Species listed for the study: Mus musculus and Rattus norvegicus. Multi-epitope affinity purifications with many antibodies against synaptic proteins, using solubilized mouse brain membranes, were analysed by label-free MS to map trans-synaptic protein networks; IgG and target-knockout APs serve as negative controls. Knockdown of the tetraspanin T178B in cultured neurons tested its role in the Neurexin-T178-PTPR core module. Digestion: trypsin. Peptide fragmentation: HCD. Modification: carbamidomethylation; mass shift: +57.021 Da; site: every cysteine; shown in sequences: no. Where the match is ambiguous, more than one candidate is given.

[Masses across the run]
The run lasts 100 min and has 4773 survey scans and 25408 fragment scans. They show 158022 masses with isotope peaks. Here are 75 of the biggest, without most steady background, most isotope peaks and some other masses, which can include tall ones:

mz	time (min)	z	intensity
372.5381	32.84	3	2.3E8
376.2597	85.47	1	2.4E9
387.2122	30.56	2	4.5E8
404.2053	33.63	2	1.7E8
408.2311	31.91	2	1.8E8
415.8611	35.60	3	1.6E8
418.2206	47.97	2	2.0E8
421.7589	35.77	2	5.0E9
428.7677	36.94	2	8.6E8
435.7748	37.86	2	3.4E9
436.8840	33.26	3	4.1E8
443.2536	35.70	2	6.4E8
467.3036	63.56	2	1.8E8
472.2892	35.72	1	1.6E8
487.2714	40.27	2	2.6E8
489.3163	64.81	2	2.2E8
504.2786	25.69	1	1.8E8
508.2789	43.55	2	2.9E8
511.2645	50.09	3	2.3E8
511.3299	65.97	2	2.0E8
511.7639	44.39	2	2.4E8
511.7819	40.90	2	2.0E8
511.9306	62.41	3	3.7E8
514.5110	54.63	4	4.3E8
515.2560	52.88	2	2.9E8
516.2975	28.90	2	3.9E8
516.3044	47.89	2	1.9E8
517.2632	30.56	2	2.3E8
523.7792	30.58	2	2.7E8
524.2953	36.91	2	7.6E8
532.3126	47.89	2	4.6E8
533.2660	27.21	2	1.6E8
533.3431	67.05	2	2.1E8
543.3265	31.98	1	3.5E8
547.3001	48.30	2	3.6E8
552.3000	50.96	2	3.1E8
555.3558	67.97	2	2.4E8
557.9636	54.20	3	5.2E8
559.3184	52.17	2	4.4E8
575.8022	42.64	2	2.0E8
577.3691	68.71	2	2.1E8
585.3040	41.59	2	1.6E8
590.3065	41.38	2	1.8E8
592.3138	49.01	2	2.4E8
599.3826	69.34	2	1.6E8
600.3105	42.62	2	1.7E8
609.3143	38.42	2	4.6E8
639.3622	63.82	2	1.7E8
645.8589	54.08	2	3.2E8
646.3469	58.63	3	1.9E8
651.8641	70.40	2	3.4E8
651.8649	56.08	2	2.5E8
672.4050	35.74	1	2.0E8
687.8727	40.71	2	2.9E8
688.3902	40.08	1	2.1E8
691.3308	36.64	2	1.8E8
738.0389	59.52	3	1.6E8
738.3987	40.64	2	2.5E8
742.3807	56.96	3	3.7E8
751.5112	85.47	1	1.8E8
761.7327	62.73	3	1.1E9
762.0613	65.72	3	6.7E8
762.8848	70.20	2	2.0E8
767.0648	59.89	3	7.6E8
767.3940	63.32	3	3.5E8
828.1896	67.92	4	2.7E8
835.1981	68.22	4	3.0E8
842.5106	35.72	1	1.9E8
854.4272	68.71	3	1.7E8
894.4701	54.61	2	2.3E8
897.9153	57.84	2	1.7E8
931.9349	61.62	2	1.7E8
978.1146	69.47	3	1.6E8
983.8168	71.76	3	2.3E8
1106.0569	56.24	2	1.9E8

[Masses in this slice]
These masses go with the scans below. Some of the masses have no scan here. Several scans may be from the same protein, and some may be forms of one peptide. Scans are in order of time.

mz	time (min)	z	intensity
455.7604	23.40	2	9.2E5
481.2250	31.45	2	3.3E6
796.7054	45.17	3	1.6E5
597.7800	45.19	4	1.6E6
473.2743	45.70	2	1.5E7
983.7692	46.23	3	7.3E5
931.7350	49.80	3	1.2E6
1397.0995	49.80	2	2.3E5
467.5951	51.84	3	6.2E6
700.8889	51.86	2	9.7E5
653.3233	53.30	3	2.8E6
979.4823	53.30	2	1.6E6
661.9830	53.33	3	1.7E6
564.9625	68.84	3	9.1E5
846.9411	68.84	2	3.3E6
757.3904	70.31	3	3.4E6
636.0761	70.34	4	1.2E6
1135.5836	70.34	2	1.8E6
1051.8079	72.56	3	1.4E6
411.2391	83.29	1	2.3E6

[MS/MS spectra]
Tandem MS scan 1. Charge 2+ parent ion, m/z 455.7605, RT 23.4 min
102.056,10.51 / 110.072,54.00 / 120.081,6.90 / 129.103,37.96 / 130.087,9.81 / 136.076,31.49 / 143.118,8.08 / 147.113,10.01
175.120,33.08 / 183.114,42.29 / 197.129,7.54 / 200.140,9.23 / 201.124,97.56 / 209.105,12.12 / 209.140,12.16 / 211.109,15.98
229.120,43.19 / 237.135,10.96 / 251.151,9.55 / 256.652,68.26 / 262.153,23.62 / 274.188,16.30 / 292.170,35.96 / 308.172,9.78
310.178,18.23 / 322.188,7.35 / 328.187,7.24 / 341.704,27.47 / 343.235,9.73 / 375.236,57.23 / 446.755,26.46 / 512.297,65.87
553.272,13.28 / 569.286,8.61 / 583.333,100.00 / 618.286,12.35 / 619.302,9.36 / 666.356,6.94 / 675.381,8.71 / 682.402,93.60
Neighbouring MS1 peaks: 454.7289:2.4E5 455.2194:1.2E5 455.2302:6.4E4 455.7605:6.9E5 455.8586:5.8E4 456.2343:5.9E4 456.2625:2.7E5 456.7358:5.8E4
What each peak is:
102.056	a1
110.072	immonium H
175.120	y1
201.124	a2
209.105	AH internal
211.109	b2-H2O
229.120	b2
251.151	HL internal
256.652	y4++
262.153	y2
292.170	y5++
308.172	VAH internal
310.178	b3-H2O
322.188	AHL internal
328.187	b3
341.704	y6++
375.236	y3
446.755	p-H2O++
512.297	y4
583.333	y5
682.402	y6
First choice: EVVAHLSR
Confidence in the match: 99%
Not ruled out: none close
Protein: Immunoglobulin superfamily member 3 (Igsf3, A0A8I6AJX2, Rattus norvegicus)

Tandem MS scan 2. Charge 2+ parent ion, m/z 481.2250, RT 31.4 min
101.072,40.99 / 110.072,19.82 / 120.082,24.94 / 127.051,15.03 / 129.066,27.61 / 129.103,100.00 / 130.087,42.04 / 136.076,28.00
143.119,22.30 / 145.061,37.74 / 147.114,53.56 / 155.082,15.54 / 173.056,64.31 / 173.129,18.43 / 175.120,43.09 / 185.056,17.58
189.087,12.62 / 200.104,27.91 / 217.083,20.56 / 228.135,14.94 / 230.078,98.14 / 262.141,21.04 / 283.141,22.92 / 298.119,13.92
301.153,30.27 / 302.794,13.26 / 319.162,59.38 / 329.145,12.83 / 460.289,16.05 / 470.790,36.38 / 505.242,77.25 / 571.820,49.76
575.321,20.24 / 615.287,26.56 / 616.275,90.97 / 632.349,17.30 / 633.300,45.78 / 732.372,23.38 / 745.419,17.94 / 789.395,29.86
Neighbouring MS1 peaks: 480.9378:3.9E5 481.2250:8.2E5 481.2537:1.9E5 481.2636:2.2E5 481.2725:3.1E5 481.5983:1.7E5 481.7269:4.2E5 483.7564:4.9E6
What each peak is:
101.072	immonium Q
129.103	y1-H2O
130.087	y1-NH3
145.061	a2
147.114	y1
173.056	b2
228.135	VQ internal
230.078	b3
262.141	y2
301.153	y3-H2O
319.162	y3
329.145	b4
505.242	y4
615.287	y5-H2O
616.275	y5-NH3
633.300	y5
732.372	y6
789.395	y7
First choice: DGGVQWGDK
Confidence in the match: 99%
Not ruled out: none close
Protein: Immunoglobulin superfamily member 3 (Igsf3, A0A8I6AJX2, Rattus norvegicus)

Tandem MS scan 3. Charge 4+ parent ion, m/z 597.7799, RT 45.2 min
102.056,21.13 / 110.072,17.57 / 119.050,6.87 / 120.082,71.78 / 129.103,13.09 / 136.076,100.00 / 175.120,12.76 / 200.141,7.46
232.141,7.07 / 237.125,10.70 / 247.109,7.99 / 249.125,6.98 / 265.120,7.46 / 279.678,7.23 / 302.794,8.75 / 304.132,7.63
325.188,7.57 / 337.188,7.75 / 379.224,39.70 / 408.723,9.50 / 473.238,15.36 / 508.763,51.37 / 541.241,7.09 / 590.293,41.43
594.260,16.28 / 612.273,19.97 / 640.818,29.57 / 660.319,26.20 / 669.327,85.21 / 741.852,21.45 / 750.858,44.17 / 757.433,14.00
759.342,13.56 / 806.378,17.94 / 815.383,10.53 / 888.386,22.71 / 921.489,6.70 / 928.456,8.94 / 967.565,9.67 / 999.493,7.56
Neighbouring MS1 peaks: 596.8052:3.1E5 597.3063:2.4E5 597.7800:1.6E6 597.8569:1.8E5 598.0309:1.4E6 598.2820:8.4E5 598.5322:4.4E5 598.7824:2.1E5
What each peak is:
102.056	immonium E
110.072	immonium H
120.082	immonium F
136.076	immonium Y
175.120	y1
232.141	y2
237.125	TY-CO internal
247.109	TY-H2O internal
265.120	TY internal
279.678	y5++
408.723	y7++
473.238	y8++
508.763	y9++
541.241	b5
590.293	y10++
594.260	b6-H2O
612.273	b6
640.818	y11++
660.319	y12-H2O++
669.327	y12++
741.852	y13-H2O++
750.858	y13++
759.342	b7
806.378	y14-H2O++
815.383	y14++
888.386	b8
928.456	y8-NH3
999.493	y9-NH3
First choice: TTHNSAFEYGTYAEEEGLRGR
Confidence in the match: 99%
Not ruled out: none close
Protein: Immunoglobulin superfamily member 3 (Igsf3, A0A8I6AJX2, Rattus norvegicus)

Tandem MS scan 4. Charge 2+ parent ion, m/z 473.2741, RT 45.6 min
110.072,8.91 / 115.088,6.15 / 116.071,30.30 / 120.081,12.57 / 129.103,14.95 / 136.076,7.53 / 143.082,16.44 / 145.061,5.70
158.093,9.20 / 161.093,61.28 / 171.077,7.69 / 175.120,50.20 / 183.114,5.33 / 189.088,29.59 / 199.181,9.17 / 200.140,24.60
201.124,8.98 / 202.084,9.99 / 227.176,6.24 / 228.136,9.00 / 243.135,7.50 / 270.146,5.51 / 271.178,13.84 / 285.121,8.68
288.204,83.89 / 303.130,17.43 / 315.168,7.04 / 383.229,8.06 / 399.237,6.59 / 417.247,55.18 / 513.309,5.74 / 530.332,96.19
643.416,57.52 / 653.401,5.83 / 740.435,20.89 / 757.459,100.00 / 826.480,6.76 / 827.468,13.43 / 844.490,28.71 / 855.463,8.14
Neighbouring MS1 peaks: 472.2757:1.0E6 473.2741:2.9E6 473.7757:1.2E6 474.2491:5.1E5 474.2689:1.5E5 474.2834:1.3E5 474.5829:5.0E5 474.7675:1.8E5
What each peak is:
158.093	y1-NH3
161.093	a2
171.077	b2-H2O
175.120	y1
189.088	b2
199.181	LL-CO internal
200.140	NL-CO internal
202.084	SN internal
227.176	LL internal
228.136	NL internal
243.135	LE internal
271.178	y2-NH3
285.121	b3-H2O
288.204	y2
303.130	b3
315.168	SNL internal
399.237	y3-H2O
417.247	y3
513.309	y4-NH3
530.332	y4
643.416	y5
740.435	y6-NH3
757.459	y6
826.480	y7-H2O
827.468	y7-NH3
844.490	y7
First choice: TSNLLEIR
Confidence in the match: 99%
Not ruled out: none close
Protein: Immunoglobulin superfamily member 3 (Igsf3, A0A8I6AJX2, Rattus norvegicus)

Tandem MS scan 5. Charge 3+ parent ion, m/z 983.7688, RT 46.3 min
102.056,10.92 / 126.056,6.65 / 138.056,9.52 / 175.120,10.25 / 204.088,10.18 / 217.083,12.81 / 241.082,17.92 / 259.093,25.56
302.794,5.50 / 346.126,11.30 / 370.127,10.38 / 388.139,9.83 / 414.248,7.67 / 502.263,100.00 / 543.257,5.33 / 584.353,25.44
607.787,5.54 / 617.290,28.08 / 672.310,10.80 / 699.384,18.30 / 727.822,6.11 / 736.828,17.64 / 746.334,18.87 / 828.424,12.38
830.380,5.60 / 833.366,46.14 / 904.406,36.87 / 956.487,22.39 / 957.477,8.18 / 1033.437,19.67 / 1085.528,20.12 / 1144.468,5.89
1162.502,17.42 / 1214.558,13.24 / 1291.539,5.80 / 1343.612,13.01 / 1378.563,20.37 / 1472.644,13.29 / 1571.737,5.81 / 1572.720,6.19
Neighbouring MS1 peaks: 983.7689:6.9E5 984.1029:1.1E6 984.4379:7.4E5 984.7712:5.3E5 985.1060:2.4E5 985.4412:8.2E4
What each peak is:
102.056	immonium E
175.120	y1
217.083	SE internal
241.082	EE-H2O internal
259.093	EE internal
346.126	SEE internal
370.127	EEE-H2O internal
388.139	EEE internal
414.248	b4
502.263	y4
543.257	b10++
584.353	b6
607.787	b11++
617.290	y5
672.310	b12++
699.384	b7
727.822	b13-H2O++
736.828	b13++
746.334	y6
828.424	b8
833.366	y7
904.406	y8
956.487	b9
1033.437	y9
1085.528	b10
1144.468	y10-H2O
1162.502	y10
1214.558	b11
1291.539	y11
1343.612	b12
1378.563	y12
1472.644	b13
1571.737	b14
First choice: RGSLGIDEQEEEEVSEEEASEDPTER
Confidence in the match: 99%
Not ruled out: none close
Protein: Immunoglobulin superfamily member 3 (Igsf3, A0A8I6AJX2, Rattus norvegicus)

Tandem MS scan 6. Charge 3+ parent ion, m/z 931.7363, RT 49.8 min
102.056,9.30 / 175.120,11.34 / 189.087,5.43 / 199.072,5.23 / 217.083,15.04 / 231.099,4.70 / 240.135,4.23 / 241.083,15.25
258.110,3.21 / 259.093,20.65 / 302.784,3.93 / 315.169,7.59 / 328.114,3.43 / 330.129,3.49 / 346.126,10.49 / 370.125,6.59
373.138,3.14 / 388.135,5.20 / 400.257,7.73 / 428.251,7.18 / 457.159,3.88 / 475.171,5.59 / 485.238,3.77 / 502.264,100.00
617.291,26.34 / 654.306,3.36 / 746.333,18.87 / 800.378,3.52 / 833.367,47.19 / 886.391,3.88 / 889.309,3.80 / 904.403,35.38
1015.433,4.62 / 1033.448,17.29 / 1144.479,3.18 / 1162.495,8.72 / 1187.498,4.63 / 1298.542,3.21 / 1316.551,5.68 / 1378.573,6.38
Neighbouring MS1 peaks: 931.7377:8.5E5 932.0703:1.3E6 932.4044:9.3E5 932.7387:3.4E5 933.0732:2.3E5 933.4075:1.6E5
Compared with scan 5, this peptide measures about 156.10 Da lighter. The peaks in common include that scan's y4, y5, y6, y7, y8, y9, y10 and y12. Moved by the same mass: scan 5's b6 to 428.251 (b5 here), b9 to 800.378 (b8 here), b12 to 1187.498 (b11 here), b13 to 1316.551 (b12 here).
What each peak is:
102.056	immonium E
175.120	y1
189.087	SE-CO internal
199.072	SE-H2O internal
217.083	SE internal
231.099	TE internal
240.135	b3-H2O
241.083	EE-H2O internal
258.110	EQ internal
259.093	EE internal
315.169	b4
328.114	SEE-H2O internal
330.129	EEA internal
346.126	SEE internal
370.125	EEE-H2O internal
373.138	DEQ internal
388.135	EEE internal
400.257	a5
428.251	b5
475.171	SEEE internal
485.238	y4-NH3
502.264	y4
617.291	y5
654.306	b7-H2O
746.333	y6
800.378	b8
833.367	y7
886.391	y8-H2O
904.403	y8
1015.433	y9-H2O
1033.448	y9
1144.479	y10-H2O
1162.495	y10
1187.498	b11
1298.542	b12-H2O
1316.551	b12
1378.573	y12
First choice: GSLGIDEQEEEEVSEEEASEDPTER
Confidence in the match: 99%
Not ruled out: none close
Protein: Immunoglobulin superfamily member 3 (Igsf3, A0A8I6AJX2, Rattus norvegicus)

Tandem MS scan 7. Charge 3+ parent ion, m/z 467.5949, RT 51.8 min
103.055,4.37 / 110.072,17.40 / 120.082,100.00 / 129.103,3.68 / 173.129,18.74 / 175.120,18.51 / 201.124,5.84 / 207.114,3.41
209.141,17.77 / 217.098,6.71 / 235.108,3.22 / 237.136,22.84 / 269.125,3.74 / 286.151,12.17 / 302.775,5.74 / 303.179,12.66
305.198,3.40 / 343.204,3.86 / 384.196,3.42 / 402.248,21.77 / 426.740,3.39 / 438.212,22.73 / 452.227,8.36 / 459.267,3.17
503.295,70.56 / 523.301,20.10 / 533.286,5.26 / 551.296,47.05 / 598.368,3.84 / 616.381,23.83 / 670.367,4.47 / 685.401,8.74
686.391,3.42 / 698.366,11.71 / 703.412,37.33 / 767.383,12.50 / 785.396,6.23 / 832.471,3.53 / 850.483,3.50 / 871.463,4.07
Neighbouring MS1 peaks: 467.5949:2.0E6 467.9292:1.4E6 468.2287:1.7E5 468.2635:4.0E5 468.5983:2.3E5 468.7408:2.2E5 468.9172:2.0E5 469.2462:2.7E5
What each peak is:
110.072	immonium H
120.082	immonium F
173.129	SL-CO internal
175.120	y1
201.124	SL internal
207.114	FS-CO internal
209.141	a2
217.098	FS-H2O internal
235.108	FS internal
237.136	b2
286.151	y2-NH3
303.179	y2
343.204	y6-H2O++
384.196	b8-H2O++
402.248	y3
438.212	b5
503.295	y4
523.301	a6
533.286	b6-H2O
551.296	b6
598.368	y5-H2O
616.381	y5
670.367	a7
685.401	y6-H2O
686.391	y6-NH3
698.366	b7
703.412	y6
767.383	b8-H2O
785.396	b8
832.471	y7-H2O
850.483	y7
First choice: HVSGGLFSLTVQR
Confidence in the match: 99%
Not ruled out: none close
Protein: Immunoglobulin superfamily member 3 (Igsf3, A0A8I6AJX2, Rattus norvegicus)

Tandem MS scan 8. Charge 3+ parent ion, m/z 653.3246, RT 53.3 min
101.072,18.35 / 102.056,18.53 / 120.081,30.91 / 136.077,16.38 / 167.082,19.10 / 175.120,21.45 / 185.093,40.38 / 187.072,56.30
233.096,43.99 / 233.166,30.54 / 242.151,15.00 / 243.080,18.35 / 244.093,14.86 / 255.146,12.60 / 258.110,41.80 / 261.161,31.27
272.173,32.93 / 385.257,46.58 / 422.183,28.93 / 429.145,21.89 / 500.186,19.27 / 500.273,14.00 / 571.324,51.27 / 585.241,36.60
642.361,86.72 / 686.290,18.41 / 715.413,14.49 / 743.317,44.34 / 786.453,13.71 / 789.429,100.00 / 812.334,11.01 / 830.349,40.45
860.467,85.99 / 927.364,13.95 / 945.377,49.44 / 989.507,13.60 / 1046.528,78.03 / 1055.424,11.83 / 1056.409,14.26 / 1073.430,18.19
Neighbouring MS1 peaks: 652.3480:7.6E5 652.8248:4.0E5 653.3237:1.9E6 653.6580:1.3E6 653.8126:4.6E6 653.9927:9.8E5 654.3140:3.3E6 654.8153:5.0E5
What each peak is:
101.072	immonium Q
120.081	immonium F
136.077	immonium Y
175.120	y1
233.166	a2
261.161	b2
422.183	y3
585.241	y4
686.290	y5
715.413	b6
743.317	y6
786.453	b7
812.334	y7-H2O
830.349	y7
927.364	y8-H2O
945.377	y8
1055.424	y9-H2O
1056.409	y9-NH3
1073.430	y9
First choice: LFIQNVAVQDSGTYSCR
Confidence in the match: 99%
Not ruled out: none close
Protein: Immunoglobulin superfamily member 3 (Igsf3, A0A8I6AJX2, Rattus norvegicus)
Another precursor seems to contribute: EMGEAFAADIPR/2 at m/z 653.81, with y2 272.173, y3 385.257, y5 571.324, y6 642.361, y7 789.429, y8 860.467, y9 989.507, y10 1046.528

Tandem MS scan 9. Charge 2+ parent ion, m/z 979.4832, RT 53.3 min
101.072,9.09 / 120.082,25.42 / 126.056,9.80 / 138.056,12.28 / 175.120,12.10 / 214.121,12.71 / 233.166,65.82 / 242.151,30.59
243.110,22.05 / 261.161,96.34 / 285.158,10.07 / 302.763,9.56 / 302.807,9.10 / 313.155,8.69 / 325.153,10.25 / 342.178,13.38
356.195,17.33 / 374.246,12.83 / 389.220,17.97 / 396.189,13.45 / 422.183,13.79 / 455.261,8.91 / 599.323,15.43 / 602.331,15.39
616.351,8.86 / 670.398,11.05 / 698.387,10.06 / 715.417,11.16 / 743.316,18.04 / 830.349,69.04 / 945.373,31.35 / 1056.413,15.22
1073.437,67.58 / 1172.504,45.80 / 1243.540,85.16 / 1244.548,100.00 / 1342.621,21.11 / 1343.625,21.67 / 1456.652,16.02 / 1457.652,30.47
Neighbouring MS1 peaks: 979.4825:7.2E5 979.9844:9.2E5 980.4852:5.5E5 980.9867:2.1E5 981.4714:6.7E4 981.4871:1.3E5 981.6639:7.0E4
The same neutral mass as scan 8, in a different charge state and at about the same time. Recurring here: scan 8's b2, b6, y1, y3, y6, y7, y8 and y9.
What each peak is:
101.072	immonium Q
120.082	immonium F
175.120	y1
214.121	NV internal
233.166	a2
242.151	IQ internal
243.110	QN internal
261.161	b2
285.158	NVA internal
342.178	QNV internal
356.195	IQN internal
374.246	b3
389.220	FIQ internal
422.183	y3
455.261	IQNV internal
599.323	b5-NH3
616.351	b5
698.387	b6-NH3
715.417	b6
743.316	y6
830.349	y7
945.373	y8
1056.413	y9-NH3
1073.437	y9
1172.504	y10
1243.540	y11
1244.548	y11 M+1
1342.621	y12
1343.625	y12 M+1
1456.652	y13
First choice: LFIQNVAVQDSGTYSCR
Confidence in the match: 99%
Not ruled out: none close
Protein: Immunoglobulin superfamily member 3 (Igsf3, A0A8I6AJX2, Rattus norvegicus)

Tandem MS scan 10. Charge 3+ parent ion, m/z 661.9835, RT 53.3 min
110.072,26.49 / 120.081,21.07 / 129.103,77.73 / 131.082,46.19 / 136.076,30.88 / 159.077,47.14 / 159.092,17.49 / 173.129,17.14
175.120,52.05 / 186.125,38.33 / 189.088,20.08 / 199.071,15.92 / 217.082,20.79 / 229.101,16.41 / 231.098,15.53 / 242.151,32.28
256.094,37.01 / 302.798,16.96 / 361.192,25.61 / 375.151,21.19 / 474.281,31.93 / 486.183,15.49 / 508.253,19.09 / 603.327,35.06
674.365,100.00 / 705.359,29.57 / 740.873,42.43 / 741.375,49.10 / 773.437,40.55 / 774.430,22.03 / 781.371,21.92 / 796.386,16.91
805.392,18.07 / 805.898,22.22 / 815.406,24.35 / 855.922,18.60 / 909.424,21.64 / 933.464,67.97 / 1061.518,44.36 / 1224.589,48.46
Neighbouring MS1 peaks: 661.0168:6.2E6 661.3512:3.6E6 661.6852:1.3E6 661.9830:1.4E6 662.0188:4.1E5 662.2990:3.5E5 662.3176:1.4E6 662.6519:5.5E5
What each peak is:
131.082	a2
136.076	immonium Y
159.077	b2
159.092	immonium W
175.120	y1
186.125	GK internal
189.088	DT-CO internal
199.071	DT-H2O internal
217.082	DT internal
231.098	TE internal
256.094	b3-H2O
375.151	b4
474.281	y3
486.183	b5-H2O
603.327	y4
674.365	y5
705.359	y11++
740.873	y12++
741.375	y12++ M+1
773.437	y6
796.386	y13-H2O++
805.392	y13++
805.898	y13++ M+1
855.922	y14++
933.464	y7
1061.518	y8
1224.589	y9
First choice: ASDTEAGKYQCVAELWR
Confidence in the match: 99%
Not ruled out: none close
Protein: Immunoglobulin superfamily member 3 (Igsf3, A0A8I6AJX2, Rattus norvegicus)

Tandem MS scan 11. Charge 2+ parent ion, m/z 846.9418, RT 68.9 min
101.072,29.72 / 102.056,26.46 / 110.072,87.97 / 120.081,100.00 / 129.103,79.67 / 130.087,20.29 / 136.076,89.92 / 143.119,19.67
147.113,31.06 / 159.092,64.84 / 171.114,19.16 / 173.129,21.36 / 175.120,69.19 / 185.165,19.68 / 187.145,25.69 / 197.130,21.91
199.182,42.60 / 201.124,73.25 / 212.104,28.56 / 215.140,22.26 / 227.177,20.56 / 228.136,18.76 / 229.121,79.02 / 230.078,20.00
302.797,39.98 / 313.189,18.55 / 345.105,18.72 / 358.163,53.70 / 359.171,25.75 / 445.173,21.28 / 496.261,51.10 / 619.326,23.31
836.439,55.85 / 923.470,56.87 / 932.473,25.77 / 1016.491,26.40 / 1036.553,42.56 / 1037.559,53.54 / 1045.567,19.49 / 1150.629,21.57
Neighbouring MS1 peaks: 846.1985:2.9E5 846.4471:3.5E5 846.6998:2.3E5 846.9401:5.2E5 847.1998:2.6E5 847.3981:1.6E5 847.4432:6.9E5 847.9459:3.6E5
What each peak is:
102.056	immonium E
129.103	y1-H2O
130.087	y1-NH3
136.076	immonium Y
147.113	y1
159.092	immonium W
201.124	a2
229.121	b2
358.163	b3
445.173	EEW internal
496.261	y3
836.439	y7
923.470	y8
1036.553	y9
1037.559	y9 M+1
First choice: VEEWLLSPSGVWYK
Confidence in the match: 99%
Not ruled out: none close
Protein: Immunoglobulin superfamily member 3 (Igsf3, A0A8I6AJX2, Rattus norvegicus)

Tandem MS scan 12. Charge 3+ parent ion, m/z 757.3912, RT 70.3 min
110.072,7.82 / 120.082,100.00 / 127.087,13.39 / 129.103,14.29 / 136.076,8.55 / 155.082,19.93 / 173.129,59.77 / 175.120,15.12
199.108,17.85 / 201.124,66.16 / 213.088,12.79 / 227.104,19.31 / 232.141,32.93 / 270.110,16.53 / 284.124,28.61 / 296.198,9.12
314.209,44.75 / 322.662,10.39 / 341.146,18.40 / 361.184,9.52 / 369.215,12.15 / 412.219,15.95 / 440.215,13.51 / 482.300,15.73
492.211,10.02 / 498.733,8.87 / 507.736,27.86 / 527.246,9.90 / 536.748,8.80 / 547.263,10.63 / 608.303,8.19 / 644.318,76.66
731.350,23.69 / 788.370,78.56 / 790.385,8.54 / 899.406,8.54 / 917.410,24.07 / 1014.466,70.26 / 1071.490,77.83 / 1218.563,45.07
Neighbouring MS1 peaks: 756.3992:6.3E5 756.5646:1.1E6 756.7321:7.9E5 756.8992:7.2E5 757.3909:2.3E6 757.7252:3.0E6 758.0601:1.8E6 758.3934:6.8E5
What each peak is:
120.082	immonium F
127.087	GP-CO internal
155.082	GP internal
173.129	a2
175.120	y1
199.108	PE-CO internal
201.124	b2
213.088	PD internal
227.104	PE internal
232.141	y2
270.110	GPD internal
284.124	PDA internal
296.198	b3-H2O
314.209	b3
322.662	y5++
341.146	GPDA internal
361.184	y3
498.733	y9-H2O++
507.736	y9++
527.246	y10-H2O++
547.263	y4
644.318	y5
731.350	y6
788.370	y7
899.406	y8-H2O
917.410	y8
1014.466	y9
1071.490	y10
1218.563	y11
First choice: TVLLSVGPDAVFGPEGSPWEGR
Confidence in the match: 99%
Not ruled out: none close
Protein: Immunoglobulin superfamily member 3 (Igsf3, A0A8I6AJX2, Rattus norvegicus)

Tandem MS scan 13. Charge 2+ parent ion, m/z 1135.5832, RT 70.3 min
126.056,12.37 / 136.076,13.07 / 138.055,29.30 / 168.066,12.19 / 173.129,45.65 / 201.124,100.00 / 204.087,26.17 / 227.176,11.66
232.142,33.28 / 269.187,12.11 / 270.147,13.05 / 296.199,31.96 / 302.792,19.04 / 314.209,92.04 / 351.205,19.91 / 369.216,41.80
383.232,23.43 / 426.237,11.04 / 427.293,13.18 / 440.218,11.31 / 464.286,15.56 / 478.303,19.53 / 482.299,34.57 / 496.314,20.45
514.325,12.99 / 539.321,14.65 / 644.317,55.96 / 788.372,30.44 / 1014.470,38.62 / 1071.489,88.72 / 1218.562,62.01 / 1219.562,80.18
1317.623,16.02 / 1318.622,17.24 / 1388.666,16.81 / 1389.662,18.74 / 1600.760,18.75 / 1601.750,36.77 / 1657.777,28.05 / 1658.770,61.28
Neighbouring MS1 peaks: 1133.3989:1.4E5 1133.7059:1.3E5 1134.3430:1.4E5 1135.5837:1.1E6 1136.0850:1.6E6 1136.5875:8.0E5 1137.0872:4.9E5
The same neutral mass as scan 12, in a different charge state and at about the same time. Recurring here: that scan's b2, b3, y2, y5, y7, y9, y10 and y11.
What each peak is:
173.129	a2
201.124	b2
227.176	LL internal
232.142	y2
296.199	b3-H2O
314.209	b3
427.293	b4
496.314	b5-H2O
514.325	b5
644.317	y5
788.372	y7
1014.470	y9
1071.489	y10
1218.562	y11
1219.562	y11 M+1
1317.623	y12
1318.622	y12 M+1
1388.666	y13
1389.662	y13 M+1
1657.777	y16
First choice: TVLLSVGPDAVFGPEGSPWEGR
Confidence in the match: 99%
Not ruled out: none close
Protein: Immunoglobulin superfamily member 3 (Igsf3, A0A8I6AJX2, Rattus norvegicus)

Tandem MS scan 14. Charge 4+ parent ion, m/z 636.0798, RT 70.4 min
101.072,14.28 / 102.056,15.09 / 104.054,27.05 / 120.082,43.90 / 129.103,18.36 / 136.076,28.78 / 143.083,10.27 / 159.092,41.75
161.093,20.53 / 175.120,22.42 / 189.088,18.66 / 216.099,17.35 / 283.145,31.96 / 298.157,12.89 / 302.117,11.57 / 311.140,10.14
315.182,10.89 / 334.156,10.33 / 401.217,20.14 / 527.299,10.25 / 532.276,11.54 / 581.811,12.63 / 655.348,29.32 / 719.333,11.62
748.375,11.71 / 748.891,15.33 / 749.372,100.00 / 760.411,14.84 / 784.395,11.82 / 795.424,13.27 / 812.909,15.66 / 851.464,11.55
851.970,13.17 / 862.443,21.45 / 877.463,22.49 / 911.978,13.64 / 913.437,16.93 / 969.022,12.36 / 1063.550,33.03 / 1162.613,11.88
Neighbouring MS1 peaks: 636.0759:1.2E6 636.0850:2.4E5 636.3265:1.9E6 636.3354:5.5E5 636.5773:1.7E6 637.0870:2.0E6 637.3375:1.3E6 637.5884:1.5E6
What each peak is:
101.072	immonium Q
102.056	immonium E
104.054	immonium M
120.082	immonium F
159.092	immonium W
161.093	a2
175.120	y1
189.088	b2
216.099	SQ internal
302.117	b3-H2O
315.182	WK internal
334.156	WF internal
401.217	y3
532.276	y8++
581.811	y9++
655.348	y10++
719.333	b7
749.372	y6
812.909	y12++
862.443	y13++
877.463	y7
911.978	y14++
1063.550	y8
1162.613	y9
First choice: TSMASQLVVEWFVWKPNHPER
Confidence in the match: 90%
Not ruled out: none close
Protein: Immunoglobulin superfamily member 3 (Igsf3, A0A8I6AJX2, Rattus norvegicus)

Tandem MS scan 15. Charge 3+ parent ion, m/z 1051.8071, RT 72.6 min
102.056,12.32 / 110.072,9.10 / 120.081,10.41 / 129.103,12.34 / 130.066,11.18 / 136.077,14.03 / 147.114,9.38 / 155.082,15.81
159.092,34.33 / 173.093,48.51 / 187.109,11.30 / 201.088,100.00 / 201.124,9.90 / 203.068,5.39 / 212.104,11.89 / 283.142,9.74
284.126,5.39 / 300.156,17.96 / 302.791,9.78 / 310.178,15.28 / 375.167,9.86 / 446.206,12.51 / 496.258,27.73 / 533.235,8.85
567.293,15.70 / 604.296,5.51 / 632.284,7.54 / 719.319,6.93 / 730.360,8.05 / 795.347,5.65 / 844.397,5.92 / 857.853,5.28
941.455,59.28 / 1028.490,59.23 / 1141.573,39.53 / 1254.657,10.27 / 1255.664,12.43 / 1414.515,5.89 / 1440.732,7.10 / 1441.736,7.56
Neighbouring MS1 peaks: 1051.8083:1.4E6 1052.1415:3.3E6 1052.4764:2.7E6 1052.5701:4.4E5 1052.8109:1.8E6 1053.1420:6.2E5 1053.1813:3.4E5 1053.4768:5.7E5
What each peak is:
102.056	immonium E
110.072	immonium H
129.103	y1-H2O
136.077	immonium Y
147.114	y1
159.092	immonium W
173.093	a2
187.109	VS internal
201.088	b2
201.124	LS internal
203.068	SD internal
212.104	PN internal
300.156	b3
310.178	y2
375.167	PNY internal
446.206	PNYA internal
496.258	y3
567.293	y4
632.284	PNYAW internal
730.360	y5
795.347	PNYAWY internal
844.397	y6
941.455	y7
1028.490	y8
1141.573	y9
1254.657	y10
1255.664	y10 M+1
1440.732	y11
1441.736	y11 M+1
First choice: AEVSDSGSYYCHVEEWLLSPNYAWYK
Confidence in the match: 99%
Not ruled out: none close
Protein: Immunoglobulin superfamily member 3 (Igsf3, A0A8I6AJX2, Rattus norvegicus)

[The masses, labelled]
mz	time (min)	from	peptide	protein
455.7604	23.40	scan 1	EVVAHLSR	Igsf3
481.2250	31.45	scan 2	DGGVQWGDK	Igsf3
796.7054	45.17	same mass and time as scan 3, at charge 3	TTHNSAFEYGTYAEEEGLRGR	Igsf3
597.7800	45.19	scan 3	TTHNSAFEYGTYAEEEGLRGR	Igsf3
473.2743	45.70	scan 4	TSNLLEIR	Igsf3
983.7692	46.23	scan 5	RGSLGIDEQEEEEVSEEEASEDPTER	Igsf3
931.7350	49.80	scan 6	GSLGIDEQEEEEVSEEEASEDPTER	Igsf3
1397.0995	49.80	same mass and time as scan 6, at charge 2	GSLGIDEQEEEEVSEEEASEDPTER	Igsf3
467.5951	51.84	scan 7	HVSGGLFSLTVQR	Igsf3
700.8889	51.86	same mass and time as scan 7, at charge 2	HVSGGLFSLTVQR	Igsf3
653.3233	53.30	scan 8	LFIQNVAVQDSGTYSCR	Igsf3
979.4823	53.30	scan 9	LFIQNVAVQDSGTYSCR	Igsf3
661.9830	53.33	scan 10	ASDTEAGKYQCVAELWR	Igsf3
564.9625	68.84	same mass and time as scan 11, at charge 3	VEEWLLSPSGVWYK	Igsf3
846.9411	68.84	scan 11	VEEWLLSPSGVWYK	Igsf3
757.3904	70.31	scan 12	TVLLSVGPDAVFGPEGSPWEGR	Igsf3
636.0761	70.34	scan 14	TSMASQLVVEWFVWKPNHPER	Igsf3
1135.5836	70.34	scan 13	TVLLSVGPDAVFGPEGSPWEGR	Igsf3
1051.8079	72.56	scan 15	AEVSDSGSYYCHVEEWLLSPNYAWYK	Igsf3
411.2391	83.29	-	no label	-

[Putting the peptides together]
- Scans 1, 2, 3, 4, 5, 6, 7, 8, 9, 10, 11, 12, 13, 14 and 15: 13 peptides of Immunoglobulin superfamily member 3 (Igsf3, A0A8I6AJX2, Rattus norvegicus). These scans cover residues 621-629, 655-671, 685-692, 753-773, 779-817, 864-892, 923-953 and 1021-1068 of its 1210 residues.